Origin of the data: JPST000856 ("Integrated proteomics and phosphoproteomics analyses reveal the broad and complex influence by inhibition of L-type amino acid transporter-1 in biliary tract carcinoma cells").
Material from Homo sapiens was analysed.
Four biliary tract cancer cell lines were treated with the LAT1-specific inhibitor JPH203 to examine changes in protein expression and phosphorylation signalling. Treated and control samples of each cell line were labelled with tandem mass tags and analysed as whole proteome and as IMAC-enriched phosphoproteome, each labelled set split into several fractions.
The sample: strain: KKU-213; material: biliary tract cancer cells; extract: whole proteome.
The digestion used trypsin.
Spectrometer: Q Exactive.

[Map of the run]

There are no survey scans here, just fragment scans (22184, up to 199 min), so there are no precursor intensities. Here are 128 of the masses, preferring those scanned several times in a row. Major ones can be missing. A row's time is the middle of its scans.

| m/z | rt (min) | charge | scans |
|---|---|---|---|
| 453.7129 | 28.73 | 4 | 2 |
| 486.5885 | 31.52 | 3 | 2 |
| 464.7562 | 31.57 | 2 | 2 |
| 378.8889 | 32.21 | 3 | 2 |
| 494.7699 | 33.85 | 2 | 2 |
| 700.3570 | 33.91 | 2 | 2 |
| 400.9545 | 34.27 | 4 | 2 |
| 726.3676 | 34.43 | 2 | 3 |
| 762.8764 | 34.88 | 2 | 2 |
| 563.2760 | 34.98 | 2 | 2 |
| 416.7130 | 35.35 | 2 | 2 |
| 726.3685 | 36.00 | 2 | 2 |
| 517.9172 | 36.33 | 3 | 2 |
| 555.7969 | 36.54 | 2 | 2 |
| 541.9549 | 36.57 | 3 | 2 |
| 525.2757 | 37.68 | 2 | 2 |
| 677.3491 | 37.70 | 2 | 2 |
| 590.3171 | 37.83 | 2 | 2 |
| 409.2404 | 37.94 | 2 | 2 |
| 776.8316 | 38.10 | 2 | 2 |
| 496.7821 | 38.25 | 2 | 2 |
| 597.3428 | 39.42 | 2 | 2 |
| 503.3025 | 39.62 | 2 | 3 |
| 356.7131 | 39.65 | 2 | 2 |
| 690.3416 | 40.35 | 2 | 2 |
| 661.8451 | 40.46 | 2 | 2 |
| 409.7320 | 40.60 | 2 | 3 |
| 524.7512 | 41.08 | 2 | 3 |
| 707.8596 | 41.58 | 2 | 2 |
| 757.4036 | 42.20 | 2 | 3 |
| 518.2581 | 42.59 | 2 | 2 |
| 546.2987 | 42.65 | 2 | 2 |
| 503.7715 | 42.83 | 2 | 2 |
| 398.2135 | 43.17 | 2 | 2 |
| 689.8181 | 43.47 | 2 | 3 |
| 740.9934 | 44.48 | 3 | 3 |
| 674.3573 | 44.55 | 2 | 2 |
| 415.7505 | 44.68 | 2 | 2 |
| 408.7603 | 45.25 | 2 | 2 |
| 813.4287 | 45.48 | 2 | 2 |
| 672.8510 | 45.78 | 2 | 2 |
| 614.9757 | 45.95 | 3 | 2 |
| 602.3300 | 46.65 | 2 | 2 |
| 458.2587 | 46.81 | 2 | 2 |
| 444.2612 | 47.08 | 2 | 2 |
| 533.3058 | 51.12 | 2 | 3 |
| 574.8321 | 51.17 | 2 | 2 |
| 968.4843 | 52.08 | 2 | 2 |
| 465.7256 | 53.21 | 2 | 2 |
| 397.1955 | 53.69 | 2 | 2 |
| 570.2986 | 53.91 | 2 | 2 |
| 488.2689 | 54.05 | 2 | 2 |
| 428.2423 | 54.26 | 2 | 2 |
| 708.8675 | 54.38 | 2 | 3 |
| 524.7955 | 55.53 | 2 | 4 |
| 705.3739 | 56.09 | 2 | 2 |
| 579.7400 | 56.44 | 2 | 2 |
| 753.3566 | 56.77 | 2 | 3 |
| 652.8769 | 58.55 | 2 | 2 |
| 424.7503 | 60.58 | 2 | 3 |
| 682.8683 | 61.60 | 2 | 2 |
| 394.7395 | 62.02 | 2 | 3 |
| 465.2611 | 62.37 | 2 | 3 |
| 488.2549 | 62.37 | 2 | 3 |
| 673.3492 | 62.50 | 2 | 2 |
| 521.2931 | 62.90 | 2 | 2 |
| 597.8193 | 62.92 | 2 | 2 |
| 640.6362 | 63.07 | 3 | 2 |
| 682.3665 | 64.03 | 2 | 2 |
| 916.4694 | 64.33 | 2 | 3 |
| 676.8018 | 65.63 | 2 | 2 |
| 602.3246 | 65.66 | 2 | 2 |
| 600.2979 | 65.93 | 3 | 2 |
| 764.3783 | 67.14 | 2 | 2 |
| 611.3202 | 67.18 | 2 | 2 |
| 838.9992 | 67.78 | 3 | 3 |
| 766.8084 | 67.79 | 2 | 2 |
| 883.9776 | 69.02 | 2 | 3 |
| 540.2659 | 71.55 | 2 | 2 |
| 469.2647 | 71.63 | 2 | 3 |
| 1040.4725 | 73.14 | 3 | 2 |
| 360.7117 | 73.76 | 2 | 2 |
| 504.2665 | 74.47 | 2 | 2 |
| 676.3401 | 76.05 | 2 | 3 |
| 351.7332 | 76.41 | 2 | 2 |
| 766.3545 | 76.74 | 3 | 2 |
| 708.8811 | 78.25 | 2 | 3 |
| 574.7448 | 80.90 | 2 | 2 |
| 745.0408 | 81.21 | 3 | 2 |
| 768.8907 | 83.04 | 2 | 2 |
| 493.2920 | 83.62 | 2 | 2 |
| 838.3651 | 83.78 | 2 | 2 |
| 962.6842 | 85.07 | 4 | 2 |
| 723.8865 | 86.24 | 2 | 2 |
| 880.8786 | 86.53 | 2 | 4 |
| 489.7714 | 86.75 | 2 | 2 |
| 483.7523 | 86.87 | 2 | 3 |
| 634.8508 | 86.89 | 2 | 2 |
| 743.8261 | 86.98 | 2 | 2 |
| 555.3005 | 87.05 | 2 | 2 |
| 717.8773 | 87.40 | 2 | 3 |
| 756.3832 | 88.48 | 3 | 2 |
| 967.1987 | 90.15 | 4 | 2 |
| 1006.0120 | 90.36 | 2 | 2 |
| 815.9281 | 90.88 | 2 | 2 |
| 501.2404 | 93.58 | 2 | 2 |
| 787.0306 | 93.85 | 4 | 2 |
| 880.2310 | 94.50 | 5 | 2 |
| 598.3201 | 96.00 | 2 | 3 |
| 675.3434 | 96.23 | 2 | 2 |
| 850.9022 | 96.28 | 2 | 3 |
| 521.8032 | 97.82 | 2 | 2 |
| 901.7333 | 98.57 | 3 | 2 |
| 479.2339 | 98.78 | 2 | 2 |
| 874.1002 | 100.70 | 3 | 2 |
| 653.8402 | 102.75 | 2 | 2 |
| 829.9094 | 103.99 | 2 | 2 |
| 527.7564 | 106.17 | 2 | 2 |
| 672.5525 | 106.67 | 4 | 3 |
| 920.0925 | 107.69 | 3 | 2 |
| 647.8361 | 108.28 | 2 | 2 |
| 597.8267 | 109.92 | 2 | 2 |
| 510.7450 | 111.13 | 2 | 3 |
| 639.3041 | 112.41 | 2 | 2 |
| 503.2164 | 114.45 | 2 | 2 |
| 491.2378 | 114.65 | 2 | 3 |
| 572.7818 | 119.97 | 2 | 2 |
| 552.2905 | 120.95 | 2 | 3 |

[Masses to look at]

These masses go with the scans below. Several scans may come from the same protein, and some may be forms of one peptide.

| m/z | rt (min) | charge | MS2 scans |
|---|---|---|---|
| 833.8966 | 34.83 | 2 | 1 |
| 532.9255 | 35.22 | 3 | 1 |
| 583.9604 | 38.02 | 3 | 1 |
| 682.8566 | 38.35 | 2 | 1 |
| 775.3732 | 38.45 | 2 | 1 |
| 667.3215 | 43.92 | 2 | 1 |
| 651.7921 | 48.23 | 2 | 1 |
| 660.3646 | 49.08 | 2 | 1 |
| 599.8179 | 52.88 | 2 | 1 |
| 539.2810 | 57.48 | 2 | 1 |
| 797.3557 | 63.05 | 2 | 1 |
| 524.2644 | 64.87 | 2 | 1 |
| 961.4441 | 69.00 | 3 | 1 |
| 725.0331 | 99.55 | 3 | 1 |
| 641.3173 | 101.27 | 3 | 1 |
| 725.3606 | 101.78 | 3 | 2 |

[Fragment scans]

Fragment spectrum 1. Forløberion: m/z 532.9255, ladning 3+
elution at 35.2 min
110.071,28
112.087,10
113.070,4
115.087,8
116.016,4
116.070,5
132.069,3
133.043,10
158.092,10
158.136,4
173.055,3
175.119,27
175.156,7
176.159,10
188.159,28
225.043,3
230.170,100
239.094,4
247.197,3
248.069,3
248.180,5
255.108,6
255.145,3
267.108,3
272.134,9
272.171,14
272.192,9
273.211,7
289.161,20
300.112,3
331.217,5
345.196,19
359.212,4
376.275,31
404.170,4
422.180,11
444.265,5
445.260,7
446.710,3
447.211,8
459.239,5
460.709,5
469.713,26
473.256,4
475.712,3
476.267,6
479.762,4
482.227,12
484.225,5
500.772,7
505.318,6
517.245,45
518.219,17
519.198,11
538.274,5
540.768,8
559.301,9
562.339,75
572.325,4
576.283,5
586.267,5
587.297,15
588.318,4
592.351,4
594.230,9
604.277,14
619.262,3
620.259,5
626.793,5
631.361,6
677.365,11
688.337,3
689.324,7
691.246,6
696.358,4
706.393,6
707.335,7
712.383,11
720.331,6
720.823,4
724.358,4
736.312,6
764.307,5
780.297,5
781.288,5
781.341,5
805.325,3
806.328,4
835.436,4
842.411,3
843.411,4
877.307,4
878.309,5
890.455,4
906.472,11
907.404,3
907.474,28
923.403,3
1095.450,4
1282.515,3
Matches:
#1 (tmt)-DGDSC(cam)RN(deam)GEK(tmt) [near certain]
Protein: PHD finger protein 3 (PHF3, Q92576)
Labelled peaks: 112.09 imm. R-NH3; 133.04 imm. C(cam); 230.17 tag ion; 345.20 b1; 376.28 y1; 404.17 internal SC(cam)R; 460.71 b6++; 505.32 y2; 517.25 b3; 518.22 b7++; 519.20 internal DSC(cam)R; 540.77 y7++; 562.34 y3; 576.28 a4; 586.27 b4-H2O; 604.28 b4; 626.79 y9++; 677.37 y4; 736.31 a5; 764.31 b5

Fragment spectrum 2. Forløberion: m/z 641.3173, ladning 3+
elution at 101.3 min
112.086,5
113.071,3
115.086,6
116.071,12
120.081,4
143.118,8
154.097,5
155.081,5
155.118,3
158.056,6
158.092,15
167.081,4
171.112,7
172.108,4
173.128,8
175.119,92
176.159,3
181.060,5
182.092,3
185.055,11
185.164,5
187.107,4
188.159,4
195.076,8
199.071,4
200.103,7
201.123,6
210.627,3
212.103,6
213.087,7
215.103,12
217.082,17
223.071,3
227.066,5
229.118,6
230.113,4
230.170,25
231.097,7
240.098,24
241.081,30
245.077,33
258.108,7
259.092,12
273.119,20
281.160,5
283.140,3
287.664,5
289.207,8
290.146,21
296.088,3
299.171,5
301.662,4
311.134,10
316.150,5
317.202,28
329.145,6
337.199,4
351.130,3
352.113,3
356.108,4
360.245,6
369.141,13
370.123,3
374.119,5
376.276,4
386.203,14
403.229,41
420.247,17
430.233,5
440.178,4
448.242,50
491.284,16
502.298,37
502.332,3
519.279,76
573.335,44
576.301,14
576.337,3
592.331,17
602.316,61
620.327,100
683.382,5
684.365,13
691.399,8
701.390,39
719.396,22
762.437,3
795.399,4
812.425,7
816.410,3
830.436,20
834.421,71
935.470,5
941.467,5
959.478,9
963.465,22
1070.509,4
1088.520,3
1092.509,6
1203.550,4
Matches:
#1 (tmt)-SMATVDEEEQAVLDR [near certain]
Protein: NudC domain-containing protein 3 (NUDCD3, Q8IVD9)
Labelled peaks: 112.09 imm. R-NH3; 143.12 internal AV-CO; 158.09 y1-NH3; 171.11 internal AV; 172.11 internal QA-CO; 173.13 internal TV-CO; 175.12 y1; 187.11 internal VD-CO; 200.10 internal QA; 201.12 internal TV; 215.10 internal VD; 217.08 internal DE-CO; 227.07 internal DE-H2O; 229.12 internal LD; 230.11 internal EQ-CO; 230.17 tag ion; 231.10 internal EE-CO; 240.10 internal EQ-H2O; 241.08 internal EE-H2O; 245.08 internal DE; 258.11 internal EQ; 259.09 internal EE; 273.12 y2-NH3; 289.21 a1; 290.15 y2; 299.17 internal QAV; 311.13 internal EQA-H2O; 316.15 internal TVD; 317.20 b1; 329.15 internal EQA; 356.11 internal DEE-H2O; 374.12 internal DEE; 386.20 y3-NH3; 403.23 y3; 420.25 a2; 430.23 b2-H2O; 448.24 b2; 491.28 a3; 502.30 y4; 519.28 b3; 573.34 y5; 592.33 a4; 602.32 b4-H2O; 620.33 b4; 683.38 y6-H2O; 684.37 y6-NH3; 691.40 a5; 701.39 y6; 719.40 b5; 812.43 y7-H2O; 816.41 b6-H2O; 830.44 y7; 834.42 b6; 935.47 a7; 941.47 y8-H2O; 959.48 y8; 963.47 b7; 1070.51 y9-H2O; 1088.52 y9; 1092.51 b8; 1203.55 y10

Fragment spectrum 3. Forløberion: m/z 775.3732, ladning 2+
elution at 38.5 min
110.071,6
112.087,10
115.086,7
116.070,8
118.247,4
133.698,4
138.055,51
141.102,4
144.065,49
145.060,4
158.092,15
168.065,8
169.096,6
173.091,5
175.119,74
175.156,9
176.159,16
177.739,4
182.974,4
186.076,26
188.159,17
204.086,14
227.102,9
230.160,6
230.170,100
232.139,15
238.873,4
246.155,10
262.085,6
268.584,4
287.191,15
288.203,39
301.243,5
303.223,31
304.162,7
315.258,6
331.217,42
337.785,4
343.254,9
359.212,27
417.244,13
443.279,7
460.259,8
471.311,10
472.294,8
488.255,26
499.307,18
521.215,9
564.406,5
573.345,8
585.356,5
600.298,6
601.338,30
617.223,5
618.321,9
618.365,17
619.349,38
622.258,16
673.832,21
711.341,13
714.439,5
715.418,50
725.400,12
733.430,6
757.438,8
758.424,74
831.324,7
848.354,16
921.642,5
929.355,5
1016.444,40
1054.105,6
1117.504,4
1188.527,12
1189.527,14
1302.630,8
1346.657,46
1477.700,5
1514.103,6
Matches: no reliable match

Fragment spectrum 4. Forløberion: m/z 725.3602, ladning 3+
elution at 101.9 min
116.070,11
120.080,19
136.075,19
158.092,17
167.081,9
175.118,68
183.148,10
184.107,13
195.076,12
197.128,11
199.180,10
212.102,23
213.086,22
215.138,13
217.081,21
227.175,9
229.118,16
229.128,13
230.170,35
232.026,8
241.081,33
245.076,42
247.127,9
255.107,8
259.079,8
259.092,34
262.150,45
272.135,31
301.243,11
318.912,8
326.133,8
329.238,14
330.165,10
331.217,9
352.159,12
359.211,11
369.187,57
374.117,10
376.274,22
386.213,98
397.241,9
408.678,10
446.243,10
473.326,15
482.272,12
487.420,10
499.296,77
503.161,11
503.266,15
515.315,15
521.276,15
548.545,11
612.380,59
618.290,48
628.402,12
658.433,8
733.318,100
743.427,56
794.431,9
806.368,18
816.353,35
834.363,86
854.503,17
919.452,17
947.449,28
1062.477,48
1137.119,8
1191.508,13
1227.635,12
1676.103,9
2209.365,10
Matches:
#1 (tmt)-ESGN(deam)DTIDEEELILPNR [near certain]
Protein: PHD finger protein 3 (PHF3, Q92576)
Labelled peaks: 158.09 y1-NH3; 175.12 y1; 184.11 internal PN-CO; 197.13 internal TI-H2O; 199.18 internal LI-CO; 212.10 internal PN; 215.14 internal TI; 217.08 internal DT; 227.18 internal LI; 229.12 internal ID; 230.17 tag ion; 241.08 internal EE-H2O; 245.08 internal DE; 259.09 internal EE; 272.14 y2-NH3; 330.17 internal DTI; 331.22 a1; 359.21 b1; 369.19 y3-NH3; 374.12 internal DEE; 386.21 y3; 446.24 b2; 482.27 y4-NH3; 499.30 y4; 503.16 internal DEEE; 503.27 b3; 612.38 y5; 618.29 b4; 733.32 b5; 806.37 a6; 816.35 b6-H2O; 834.36 b6; 854.50 y7; 919.45 a7; 947.45 b7; 1062.48 b8; 1191.51 b9

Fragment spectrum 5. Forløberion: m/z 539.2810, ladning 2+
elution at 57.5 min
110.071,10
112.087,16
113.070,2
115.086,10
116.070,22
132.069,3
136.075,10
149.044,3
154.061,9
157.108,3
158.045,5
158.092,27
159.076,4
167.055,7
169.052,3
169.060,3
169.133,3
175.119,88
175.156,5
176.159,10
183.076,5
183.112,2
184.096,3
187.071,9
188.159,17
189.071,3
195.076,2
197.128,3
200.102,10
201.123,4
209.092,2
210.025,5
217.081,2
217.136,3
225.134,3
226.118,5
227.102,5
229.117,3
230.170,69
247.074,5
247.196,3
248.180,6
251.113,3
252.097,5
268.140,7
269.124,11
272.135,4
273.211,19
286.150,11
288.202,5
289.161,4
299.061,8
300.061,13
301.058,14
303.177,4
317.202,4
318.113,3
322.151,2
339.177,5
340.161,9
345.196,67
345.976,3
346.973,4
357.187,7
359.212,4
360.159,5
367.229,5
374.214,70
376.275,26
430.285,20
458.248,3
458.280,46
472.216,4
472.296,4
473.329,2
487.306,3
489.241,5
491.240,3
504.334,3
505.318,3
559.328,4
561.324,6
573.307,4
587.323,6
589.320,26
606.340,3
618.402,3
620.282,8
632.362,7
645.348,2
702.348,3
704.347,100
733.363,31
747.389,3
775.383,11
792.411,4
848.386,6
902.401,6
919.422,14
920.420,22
Matches:
#1 (tmt)-DIMDAQR [near certain]
Protein: Signal recognition particle receptor subunit alpha (SRPRA, P08240)
Labelled peaks: 112.09 imm. R-NH3; 157.11 y1-H2O; 158.09 y1-NH3; 159.08 internal DA-CO; 175.12 y1; 187.07 internal DA; 200.10 internal AQ; 230.17 tag ion; 247.07 internal MD; 286.15 y2-NH3; 303.18 y2; 317.20 a1; 318.11 internal MDA; 345.20 b1; 357.19 y3-NH3; 360.16 internal IMD; 374.21 y3; 430.29 a2; 458.28 b2; 472.22 y4-NH3; 489.24 y4; 561.32 a3; 589.32 b3; 620.28 y5; 704.35 b4; 733.36 y6; 747.39 a5; 775.38 b5

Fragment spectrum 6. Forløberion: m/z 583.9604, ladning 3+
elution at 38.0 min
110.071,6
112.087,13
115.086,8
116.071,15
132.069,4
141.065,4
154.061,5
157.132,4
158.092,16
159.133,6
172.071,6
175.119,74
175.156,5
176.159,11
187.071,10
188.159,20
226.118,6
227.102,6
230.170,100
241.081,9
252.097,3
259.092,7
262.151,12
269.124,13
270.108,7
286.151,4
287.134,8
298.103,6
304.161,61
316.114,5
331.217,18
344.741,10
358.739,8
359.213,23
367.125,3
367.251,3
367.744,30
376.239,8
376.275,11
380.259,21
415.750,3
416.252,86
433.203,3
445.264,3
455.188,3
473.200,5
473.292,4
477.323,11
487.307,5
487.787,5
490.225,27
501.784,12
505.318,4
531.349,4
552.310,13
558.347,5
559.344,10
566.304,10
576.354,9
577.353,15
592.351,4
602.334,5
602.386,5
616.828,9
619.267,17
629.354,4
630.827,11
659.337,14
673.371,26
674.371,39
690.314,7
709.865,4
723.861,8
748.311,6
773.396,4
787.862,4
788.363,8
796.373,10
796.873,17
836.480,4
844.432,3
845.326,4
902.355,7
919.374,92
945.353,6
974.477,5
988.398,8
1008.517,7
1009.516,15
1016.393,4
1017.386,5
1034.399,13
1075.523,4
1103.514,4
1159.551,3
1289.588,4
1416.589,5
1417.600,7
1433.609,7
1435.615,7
Matches:
#1 (tmt)-EK(tmt)N(deam)GNEEGEER [near certain]
Protein: BOS complex subunit NOMO1 (NOMO1, Q15155) (or a close relative)
Labelled peaks: 112.09 imm. R-NH3; 158.09 y1-NH3; 172.07 internal GN; 175.12 y1; 187.07 internal EG; 230.17 tag ion; 241.08 internal EE-H2O; 259.09 internal EE; 286.15 y2-H2O; 287.13 y2-NH3; 298.10 internal EEG-H2O; 304.16 y2; 316.11 internal EEG; 331.22 a1; 358.74 b2++; 359.21 b1; 416.25 b3++; 433.20 y3; 473.20 y4-NH3; 473.29 internal K(tmt)N(deam); 490.23 y4; 501.78 b5++; 566.30 b6++; 619.27 y5; 630.83 b7++; 659.34 b8++; 723.86 b9++; 748.31 y6; 845.33 y7-NH3; 902.36 y8-NH3; 919.37 y8; 1016.39 y9-H2O; 1034.40 y9

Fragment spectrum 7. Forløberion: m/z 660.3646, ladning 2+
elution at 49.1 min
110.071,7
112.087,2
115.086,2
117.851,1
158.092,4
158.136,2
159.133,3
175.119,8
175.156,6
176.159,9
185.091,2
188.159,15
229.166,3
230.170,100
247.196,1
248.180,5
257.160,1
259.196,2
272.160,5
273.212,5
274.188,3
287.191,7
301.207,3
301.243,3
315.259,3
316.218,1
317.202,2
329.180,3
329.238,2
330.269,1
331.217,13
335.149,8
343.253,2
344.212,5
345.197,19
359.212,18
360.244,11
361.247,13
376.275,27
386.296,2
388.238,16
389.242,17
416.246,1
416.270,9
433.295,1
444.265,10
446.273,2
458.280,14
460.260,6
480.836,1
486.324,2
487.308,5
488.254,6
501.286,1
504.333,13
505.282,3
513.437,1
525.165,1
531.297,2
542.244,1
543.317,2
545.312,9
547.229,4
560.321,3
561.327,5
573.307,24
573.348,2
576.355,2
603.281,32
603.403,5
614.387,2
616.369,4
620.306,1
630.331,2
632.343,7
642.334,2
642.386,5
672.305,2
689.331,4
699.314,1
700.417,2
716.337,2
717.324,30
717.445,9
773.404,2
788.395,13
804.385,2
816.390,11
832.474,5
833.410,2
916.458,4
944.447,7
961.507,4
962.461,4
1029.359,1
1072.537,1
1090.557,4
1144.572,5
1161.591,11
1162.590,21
Matches:
#1 (tmt)-EEDNVQK(tmt) [near certain]
Protein: Protein EFR3 homolog A (EFR3A, Q14156)
Labelled peaks: 230.17 tag ion; 331.22 a1; 359.21 b1; 376.28 y1; 460.26 a2; 486.32 y2-H2O; 487.31 y2-NH3; 488.25 b2; 504.33 y2; 603.28 b3; 603.40 y3; 689.33 a4; 699.31 b4-H2O; 700.42 y4-NH3; 717.32 b4; 717.45 y4; 788.40 a5; 816.39 b5; 832.47 y5; 916.46 a6; 944.45 b6; 961.51 y6

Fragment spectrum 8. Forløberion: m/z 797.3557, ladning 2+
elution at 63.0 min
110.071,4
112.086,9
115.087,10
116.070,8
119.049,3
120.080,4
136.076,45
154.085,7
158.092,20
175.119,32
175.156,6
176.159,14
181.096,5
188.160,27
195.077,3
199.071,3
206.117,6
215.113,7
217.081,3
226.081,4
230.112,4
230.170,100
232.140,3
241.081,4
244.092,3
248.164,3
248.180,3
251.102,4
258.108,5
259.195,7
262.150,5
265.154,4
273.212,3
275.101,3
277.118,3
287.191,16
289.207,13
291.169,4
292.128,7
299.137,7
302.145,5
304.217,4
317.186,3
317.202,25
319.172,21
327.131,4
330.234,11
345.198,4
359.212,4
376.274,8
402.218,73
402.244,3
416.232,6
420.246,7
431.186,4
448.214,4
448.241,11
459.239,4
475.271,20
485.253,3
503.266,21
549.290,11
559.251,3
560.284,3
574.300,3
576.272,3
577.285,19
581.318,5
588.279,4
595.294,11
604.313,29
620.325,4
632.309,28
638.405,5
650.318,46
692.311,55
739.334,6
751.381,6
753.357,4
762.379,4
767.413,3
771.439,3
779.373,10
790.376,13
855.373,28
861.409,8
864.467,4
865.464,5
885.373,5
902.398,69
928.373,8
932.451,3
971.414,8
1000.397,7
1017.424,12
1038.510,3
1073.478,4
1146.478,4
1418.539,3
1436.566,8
Matches:
#1 (tmt)-SMEN(deam)YYQESGR [near certain]
Protein: ATP-dependent DNA helicase Q1 (RECQL, P46063)
Labelled peaks: 112.09 imm. R-NH3; 136.08 imm. Y; 158.09 y1-NH3; 175.12 y1; 215.11 y2-NH3; 230.17 tag ion; 232.14 y2; 289.21 a1; 302.15 y3-NH3; 317.20 b1; 319.17 y3; 420.25 a2; 431.19 y4-NH3; 448.21 y4; 448.24 b2; 549.29 a3; 559.25 y5-NH3; 576.27 y5; 577.29 b3; 692.31 b4; 739.33 y6; 855.37 b5; 885.37 y7-NH3; 902.40 y7; 1000.40 y8-NH3; 1017.42 y8

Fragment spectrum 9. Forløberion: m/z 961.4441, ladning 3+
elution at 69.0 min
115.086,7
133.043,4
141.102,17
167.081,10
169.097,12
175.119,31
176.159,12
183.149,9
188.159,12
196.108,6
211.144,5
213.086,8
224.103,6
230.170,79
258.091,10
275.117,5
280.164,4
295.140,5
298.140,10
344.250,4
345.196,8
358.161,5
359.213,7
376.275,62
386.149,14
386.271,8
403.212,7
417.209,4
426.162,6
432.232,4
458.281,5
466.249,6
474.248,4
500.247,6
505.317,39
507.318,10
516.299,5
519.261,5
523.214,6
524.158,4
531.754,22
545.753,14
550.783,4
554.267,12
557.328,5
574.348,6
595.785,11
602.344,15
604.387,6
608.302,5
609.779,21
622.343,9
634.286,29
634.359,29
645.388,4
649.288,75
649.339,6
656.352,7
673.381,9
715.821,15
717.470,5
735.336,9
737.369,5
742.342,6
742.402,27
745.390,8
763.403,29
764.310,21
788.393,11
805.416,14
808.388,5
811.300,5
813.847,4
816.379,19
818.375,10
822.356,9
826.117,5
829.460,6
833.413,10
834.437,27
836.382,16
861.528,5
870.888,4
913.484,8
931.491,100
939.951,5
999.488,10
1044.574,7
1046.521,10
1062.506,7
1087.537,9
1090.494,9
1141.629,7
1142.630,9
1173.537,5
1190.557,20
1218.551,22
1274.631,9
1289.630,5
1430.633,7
Matches:
#1 (tmt)-RSEAC(cam)PC(cam)QPDSGS(ph)PLPAEEEK(tmt) [likely]
#2 (tmt)-RSEAC(cam)PC(cam)QPDS(ph)GSPLPAEEEK(tmt) [long shot]
The doubt is over which residue is modified.
Protein: Protein scribble homolog (SCRIB, Q14160)
Labelled peaks for the first candidate: 133.04 imm. C(cam); 230.17 tag ion; 298.14 internal PAE; 376.28 y1; 386.15 internal PC(cam)Q; 386.27 b1; 417.21 b5++; 466.25 y6++; 505.32 y2; 545.75 b7++; 574.35 a3; 602.34 b3; 609.78 b8++; 634.36 y3; 645.39 a4; 656.35 b4-NH3; 673.38 b4; 715.82 b10++; 745.39 y4-H2O; 763.40 y4; 805.42 a5; 816.38 b5-NH3; 822.36 b13-H3PO4++; 833.41 b5; 834.44 y5; 870.89 b14-H3PO4++; 913.48 y6-H2O; 931.49 y6; 1044.57 y7; 1062.51 a7; 1090.49 b7; 1141.63 y8; 1142.63 y8 isotope; 1190.56 a8; 1218.55 b8; 1430.63 b10

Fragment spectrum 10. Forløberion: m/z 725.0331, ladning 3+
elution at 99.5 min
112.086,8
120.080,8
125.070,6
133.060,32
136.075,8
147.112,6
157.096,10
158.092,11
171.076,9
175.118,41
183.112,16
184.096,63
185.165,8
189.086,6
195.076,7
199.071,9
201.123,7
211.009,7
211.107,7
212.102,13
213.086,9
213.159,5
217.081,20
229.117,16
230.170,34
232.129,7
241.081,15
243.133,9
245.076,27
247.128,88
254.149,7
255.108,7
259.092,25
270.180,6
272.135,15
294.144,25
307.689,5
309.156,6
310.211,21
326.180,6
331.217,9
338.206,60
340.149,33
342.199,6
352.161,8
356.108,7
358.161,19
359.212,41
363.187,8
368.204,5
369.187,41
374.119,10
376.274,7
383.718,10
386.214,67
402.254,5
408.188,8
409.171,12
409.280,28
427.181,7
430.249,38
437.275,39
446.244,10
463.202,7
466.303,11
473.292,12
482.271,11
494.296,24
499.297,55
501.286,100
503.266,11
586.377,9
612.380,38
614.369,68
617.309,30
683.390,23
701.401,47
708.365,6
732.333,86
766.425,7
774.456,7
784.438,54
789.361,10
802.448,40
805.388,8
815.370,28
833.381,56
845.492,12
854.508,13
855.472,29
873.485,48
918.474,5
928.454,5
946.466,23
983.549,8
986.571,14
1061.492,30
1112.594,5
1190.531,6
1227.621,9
Relative to scan 4, the neutral mass is about 0.98 Da lighter. Shared peaks include scan 4's b1, b2, b3, y1, y3, y4, y5 and y7. Moved by the same mass: scan 4's b4 to 617.31, b5 to 732.33, b6 to 833.38, b7 to 946.47, b8 to 1061.49.
Matches:
#1 (tmt)-ESGNDTIDEEELILPNR [near certain]
Protein: PHD finger protein 3 (PHF3, Q92576)
Labelled peaks: 112.09 imm. R-NH3; 158.09 y1-NH3; 175.12 y1; 230.17 tag ion; 272.14 y2-NH3; 331.22 a1; 340.15 internal IDE-H2O; 356.11 internal DEE-H2O; 358.16 internal IDE; 359.21 b1; 368.20 y3-H2O; 369.19 y3-NH3; 374.12 internal DEE; 386.21 y3; 446.24 b2; 482.27 y4-NH3; 499.30 y4; 503.27 b3; 612.38 y5; 617.31 b4; 732.33 b5; 805.39 a6; 815.37 b6-H2O; 833.38 b6; 854.51 y7; 918.47 a7; 928.45 b7-H2O; 946.47 b7; 983.55 y8; 1061.49 b8; 1112.59 y9; 1190.53 b9; 1227.62 y10

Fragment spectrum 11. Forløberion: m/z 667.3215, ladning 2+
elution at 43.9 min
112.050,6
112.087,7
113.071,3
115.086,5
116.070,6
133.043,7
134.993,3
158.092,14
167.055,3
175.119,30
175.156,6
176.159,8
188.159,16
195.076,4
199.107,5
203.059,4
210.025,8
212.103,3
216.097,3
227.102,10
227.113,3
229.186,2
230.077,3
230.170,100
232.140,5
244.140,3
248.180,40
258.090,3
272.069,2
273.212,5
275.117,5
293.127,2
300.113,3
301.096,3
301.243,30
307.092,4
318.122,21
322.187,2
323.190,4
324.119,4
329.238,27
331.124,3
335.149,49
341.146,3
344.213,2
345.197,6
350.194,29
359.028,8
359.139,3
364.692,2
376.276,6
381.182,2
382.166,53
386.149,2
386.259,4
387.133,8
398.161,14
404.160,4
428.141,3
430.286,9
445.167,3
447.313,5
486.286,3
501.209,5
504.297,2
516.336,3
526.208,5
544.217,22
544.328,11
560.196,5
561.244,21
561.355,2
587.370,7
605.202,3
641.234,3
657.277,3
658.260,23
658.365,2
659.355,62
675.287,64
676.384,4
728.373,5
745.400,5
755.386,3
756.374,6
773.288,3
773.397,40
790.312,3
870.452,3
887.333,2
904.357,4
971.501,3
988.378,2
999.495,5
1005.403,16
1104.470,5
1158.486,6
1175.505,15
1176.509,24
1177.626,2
Matches:
#1 (tmt)-VTNDNPEC(cam)R [near certain]
Protein: CCN family member 1 (CCN1, O00622)
Labelled peaks: 112.09 imm. R-NH3; 133.04 imm. C(cam); 158.09 y1-NH3; 175.12 y1; 199.11 internal PE-CO; 212.10 internal NP; 216.10 internal TN; 227.10 internal PE; 230.08 internal ND; 230.17 tag ion; 301.24 a1; 318.12 y2-NH3; 329.24 b1; 331.12 internal TND; 335.15 y2; 341.15 internal NPE; 387.13 internal PEC(cam); 430.29 b2; 445.17 internal TNDN; 516.34 a3; 544.22 y4-NH3; 544.33 b3; 561.24 y4; 657.28 y5-H2O; 658.26 y5-NH3; 659.36 b4; 675.29 y5; 745.40 a5; 755.39 b5-H2O; 756.37 b5-NH3; 773.29 y6-NH3; 773.40 b5; 790.31 y6; 870.45 b6; 887.33 y7-NH3; 904.36 y7; 971.50 a7; 988.38 y8-NH3; 999.50 b7; 1005.40 y8

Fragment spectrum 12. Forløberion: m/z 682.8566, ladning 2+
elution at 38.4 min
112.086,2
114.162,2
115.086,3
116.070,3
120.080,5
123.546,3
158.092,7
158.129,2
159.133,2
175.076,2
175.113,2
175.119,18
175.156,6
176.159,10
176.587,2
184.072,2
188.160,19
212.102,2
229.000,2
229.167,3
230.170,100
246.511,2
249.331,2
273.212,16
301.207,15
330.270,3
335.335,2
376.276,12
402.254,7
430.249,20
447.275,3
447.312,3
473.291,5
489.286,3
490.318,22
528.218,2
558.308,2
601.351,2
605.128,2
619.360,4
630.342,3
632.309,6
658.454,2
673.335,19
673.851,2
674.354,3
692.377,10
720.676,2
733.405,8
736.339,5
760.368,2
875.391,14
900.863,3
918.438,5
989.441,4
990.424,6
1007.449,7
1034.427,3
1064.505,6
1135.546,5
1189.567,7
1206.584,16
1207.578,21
Matches:
#1 (tmt)-AEQDSDNK(tmt) [near certain]
Protein: E3 ubiquitin-protein ligase RNF169 (RNF169, Q8NCN4)
Labelled peaks: 230.17 tag ion; 273.21 a1; 301.21 b1; 376.28 y1; 402.25 a2; 430.25 b2; 473.29 y2-NH3; 490.32 y2; 558.31 b3; 673.34 b4; 673.85 precursor-H2O++; 674.35 precursor-H2O++ isotope; 692.38 y4; 760.37 b5; 875.39 b6; 918.44 y6-NH3; 989.44 b7; 1064.51 y7

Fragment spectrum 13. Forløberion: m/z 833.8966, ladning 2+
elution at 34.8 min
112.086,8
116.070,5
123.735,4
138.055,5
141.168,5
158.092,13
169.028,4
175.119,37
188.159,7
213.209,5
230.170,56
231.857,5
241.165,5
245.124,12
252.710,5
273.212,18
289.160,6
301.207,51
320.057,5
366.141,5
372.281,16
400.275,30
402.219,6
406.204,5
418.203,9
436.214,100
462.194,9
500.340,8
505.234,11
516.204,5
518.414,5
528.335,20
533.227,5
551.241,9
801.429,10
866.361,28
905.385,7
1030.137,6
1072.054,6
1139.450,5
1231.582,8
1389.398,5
Matches:
#1 (tmt)-AVQGTDGGGGSN(deam)SSSR [very likely]
Protein: Oxysterol-binding protein-related protein 10 (OSBPL10, Q9BXB5)
Labelled peaks: 112.09 imm. R-NH3; 158.09 y1-NH3; 175.12 y1; 230.17 tag ion; 245.12 y2-NH3; 273.21 a1; 301.21 b1; 372.28 a2; 400.28 b2; 418.20 y4-H2O; 436.21 y4; 500.34 a3; 528.34 b3; 533.23 y5-H2O; 551.24 y5; 801.43 b6; 866.36 y10; 1139.45 y13; 1231.58 b12

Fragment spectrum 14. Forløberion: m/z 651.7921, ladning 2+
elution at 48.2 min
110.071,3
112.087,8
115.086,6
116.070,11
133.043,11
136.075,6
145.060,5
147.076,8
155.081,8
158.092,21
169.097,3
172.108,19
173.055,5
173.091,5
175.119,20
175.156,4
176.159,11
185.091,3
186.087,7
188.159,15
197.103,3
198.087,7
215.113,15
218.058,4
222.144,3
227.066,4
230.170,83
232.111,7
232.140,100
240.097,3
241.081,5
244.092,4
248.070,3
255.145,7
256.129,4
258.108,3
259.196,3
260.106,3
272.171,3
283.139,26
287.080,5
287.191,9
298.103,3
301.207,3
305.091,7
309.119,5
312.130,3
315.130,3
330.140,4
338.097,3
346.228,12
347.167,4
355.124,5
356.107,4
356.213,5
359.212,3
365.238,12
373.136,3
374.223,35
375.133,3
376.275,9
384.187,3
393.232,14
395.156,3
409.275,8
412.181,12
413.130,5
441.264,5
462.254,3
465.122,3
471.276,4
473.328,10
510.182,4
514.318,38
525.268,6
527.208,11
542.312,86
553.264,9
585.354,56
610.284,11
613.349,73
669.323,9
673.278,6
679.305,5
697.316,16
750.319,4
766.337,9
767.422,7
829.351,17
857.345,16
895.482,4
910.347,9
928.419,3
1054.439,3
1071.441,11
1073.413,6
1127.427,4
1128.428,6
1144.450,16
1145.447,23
Matches:
#1 (tmt)-YC(cam)GSC(cam)VDGR [near certain]
Protein: CCN family member 1 (CCN1, O00622)
Labelled peaks: 112.09 imm. R-NH3; 133.04 imm. C(cam); 136.08 imm. Y; 158.09 y1-NH3; 175.12 y1; 215.11 y2-NH3; 230.17 tag ion; 232.14 y2; 287.08 internal C(cam)GS-H2O; 305.09 internal C(cam)GS; 330.14 y3-NH3; 347.17 y3; 365.24 a1; 375.13 internal C(cam)VD; 393.23 b1; 465.12 internal C(cam)GSC(cam); 525.27 a2; 553.26 b2; 610.28 b3; 669.32 a4; 679.31 b4-H2O; 697.32 b4; 750.32 y7; 829.35 a5; 857.35 b5; 910.35 y8; 1071.44 b7

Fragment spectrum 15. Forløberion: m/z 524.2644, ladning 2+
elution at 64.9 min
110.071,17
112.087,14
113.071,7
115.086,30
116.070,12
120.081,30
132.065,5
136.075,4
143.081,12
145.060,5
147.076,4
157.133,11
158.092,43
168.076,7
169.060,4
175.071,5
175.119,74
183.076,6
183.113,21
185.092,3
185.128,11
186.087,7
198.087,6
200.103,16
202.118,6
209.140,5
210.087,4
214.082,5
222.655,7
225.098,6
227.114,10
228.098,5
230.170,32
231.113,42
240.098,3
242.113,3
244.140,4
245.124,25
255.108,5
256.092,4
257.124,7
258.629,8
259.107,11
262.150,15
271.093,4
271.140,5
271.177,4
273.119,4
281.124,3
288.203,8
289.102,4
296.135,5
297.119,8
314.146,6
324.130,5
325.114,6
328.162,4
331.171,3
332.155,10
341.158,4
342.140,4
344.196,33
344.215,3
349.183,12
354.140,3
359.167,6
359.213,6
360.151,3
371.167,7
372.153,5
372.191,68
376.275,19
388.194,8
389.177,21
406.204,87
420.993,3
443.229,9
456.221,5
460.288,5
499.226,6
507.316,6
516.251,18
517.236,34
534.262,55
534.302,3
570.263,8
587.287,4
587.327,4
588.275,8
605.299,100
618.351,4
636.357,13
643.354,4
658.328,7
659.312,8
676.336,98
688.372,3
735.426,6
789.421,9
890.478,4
Matches: unknown

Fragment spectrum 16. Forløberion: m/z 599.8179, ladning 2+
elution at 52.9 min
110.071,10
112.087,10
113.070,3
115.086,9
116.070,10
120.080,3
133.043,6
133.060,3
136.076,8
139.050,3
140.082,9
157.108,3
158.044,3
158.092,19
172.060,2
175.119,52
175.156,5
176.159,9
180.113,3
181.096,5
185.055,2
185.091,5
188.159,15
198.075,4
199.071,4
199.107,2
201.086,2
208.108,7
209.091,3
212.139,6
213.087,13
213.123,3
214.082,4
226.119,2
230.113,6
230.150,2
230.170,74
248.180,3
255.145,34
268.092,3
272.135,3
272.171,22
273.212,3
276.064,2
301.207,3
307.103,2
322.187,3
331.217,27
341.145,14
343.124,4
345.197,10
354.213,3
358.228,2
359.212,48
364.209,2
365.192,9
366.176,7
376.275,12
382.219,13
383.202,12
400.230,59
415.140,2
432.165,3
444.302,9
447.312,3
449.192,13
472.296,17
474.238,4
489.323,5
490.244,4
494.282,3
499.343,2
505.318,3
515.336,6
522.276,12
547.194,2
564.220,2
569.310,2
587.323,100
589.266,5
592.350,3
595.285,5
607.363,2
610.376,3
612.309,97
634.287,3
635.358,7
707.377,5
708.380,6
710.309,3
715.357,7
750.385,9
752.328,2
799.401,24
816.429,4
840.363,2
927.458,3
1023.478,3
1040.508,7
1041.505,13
Matches:
#1 (tmt)-ELDPDQPR [near certain]
Protein: Integrator complex subunit 6 (INTS6, Q9UL03)
Labelled peaks: 112.09 imm. R-NH3; 157.11 y1-H2O; 158.09 y1-NH3; 175.12 y1; 185.09 internal DP-CO; 213.09 internal DP; 226.12 internal QP; 230.17 tag ion; 255.15 y2-NH3; 272.17 y2; 331.22 a1; 341.15 internal PDQ; 359.21 b1; 382.22 y3-H2O; 383.20 y3-NH3; 400.23 y3; 444.30 a2; 472.30 b2; 569.31 b3-H2O; 587.32 b3; 595.29 y5-NH3; 612.31 y5; 710.31 y6-NH3; 799.40 b5; 927.46 b6

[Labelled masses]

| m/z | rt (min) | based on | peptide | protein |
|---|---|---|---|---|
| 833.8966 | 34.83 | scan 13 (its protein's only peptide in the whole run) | (tmt)-AVQGTDGGGGSN(deam)SSSR | OSBPL10 (rests on one peptide) |
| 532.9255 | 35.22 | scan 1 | (tmt)-DGDSC(cam)RN(deam)GEK(tmt) | PHF3 |
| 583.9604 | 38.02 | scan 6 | (tmt)-EK(tmt)N(deam)GNEEGEER | NOMO1 (or a close relative) |
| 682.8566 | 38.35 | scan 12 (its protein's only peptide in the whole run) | (tmt)-AEQDSDNK(tmt) | RNF169 (rests on one peptide) |
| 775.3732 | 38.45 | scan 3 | no label | - |
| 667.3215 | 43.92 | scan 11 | (tmt)-VTNDNPEC(cam)R | CCN1 |
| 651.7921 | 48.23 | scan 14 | (tmt)-YC(cam)GSC(cam)VDGR | CCN1 |
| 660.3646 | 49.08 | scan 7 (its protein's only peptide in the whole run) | (tmt)-EEDNVQK(tmt) | EFR3A (rests on one peptide) |
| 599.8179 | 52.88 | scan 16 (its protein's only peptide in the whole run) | (tmt)-ELDPDQPR | INTS6 (rests on one peptide) |
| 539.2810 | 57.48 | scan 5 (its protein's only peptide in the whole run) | (tmt)-DIMDAQR | SRPRA (rests on one peptide) |
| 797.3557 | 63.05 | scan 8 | (tmt)-SMEN(deam)YYQESGR | RECQL |
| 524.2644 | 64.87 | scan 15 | no label | - |
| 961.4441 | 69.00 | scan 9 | (tmt)-RSEAC(cam)PC(cam)QPDSGS(ph)PLPAEEEK(tmt) (site uncertain) | SCRIB |
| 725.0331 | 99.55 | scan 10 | (tmt)-ESGNDTIDEEELILPNR | PHF3 |
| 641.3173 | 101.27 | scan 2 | (tmt)-SMATVDEEEQAVLDR | NUDCD3 |
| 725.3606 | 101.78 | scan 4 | (tmt)-ESGN(deam)DTIDEEELILPNR | PHF3 |

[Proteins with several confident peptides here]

- Scans 1, 4 and 10: 2 peptides of PHD finger protein 3 (PHF3, Q92576). These scans cover residues 96-112 and 1669-1678 of its 2039 residues.
- Scans 11 and 14: 2 peptides of CCN family member 1 (CCN1, O00622). These scans cover residues 251-259 and 313-321 of its 381 residues.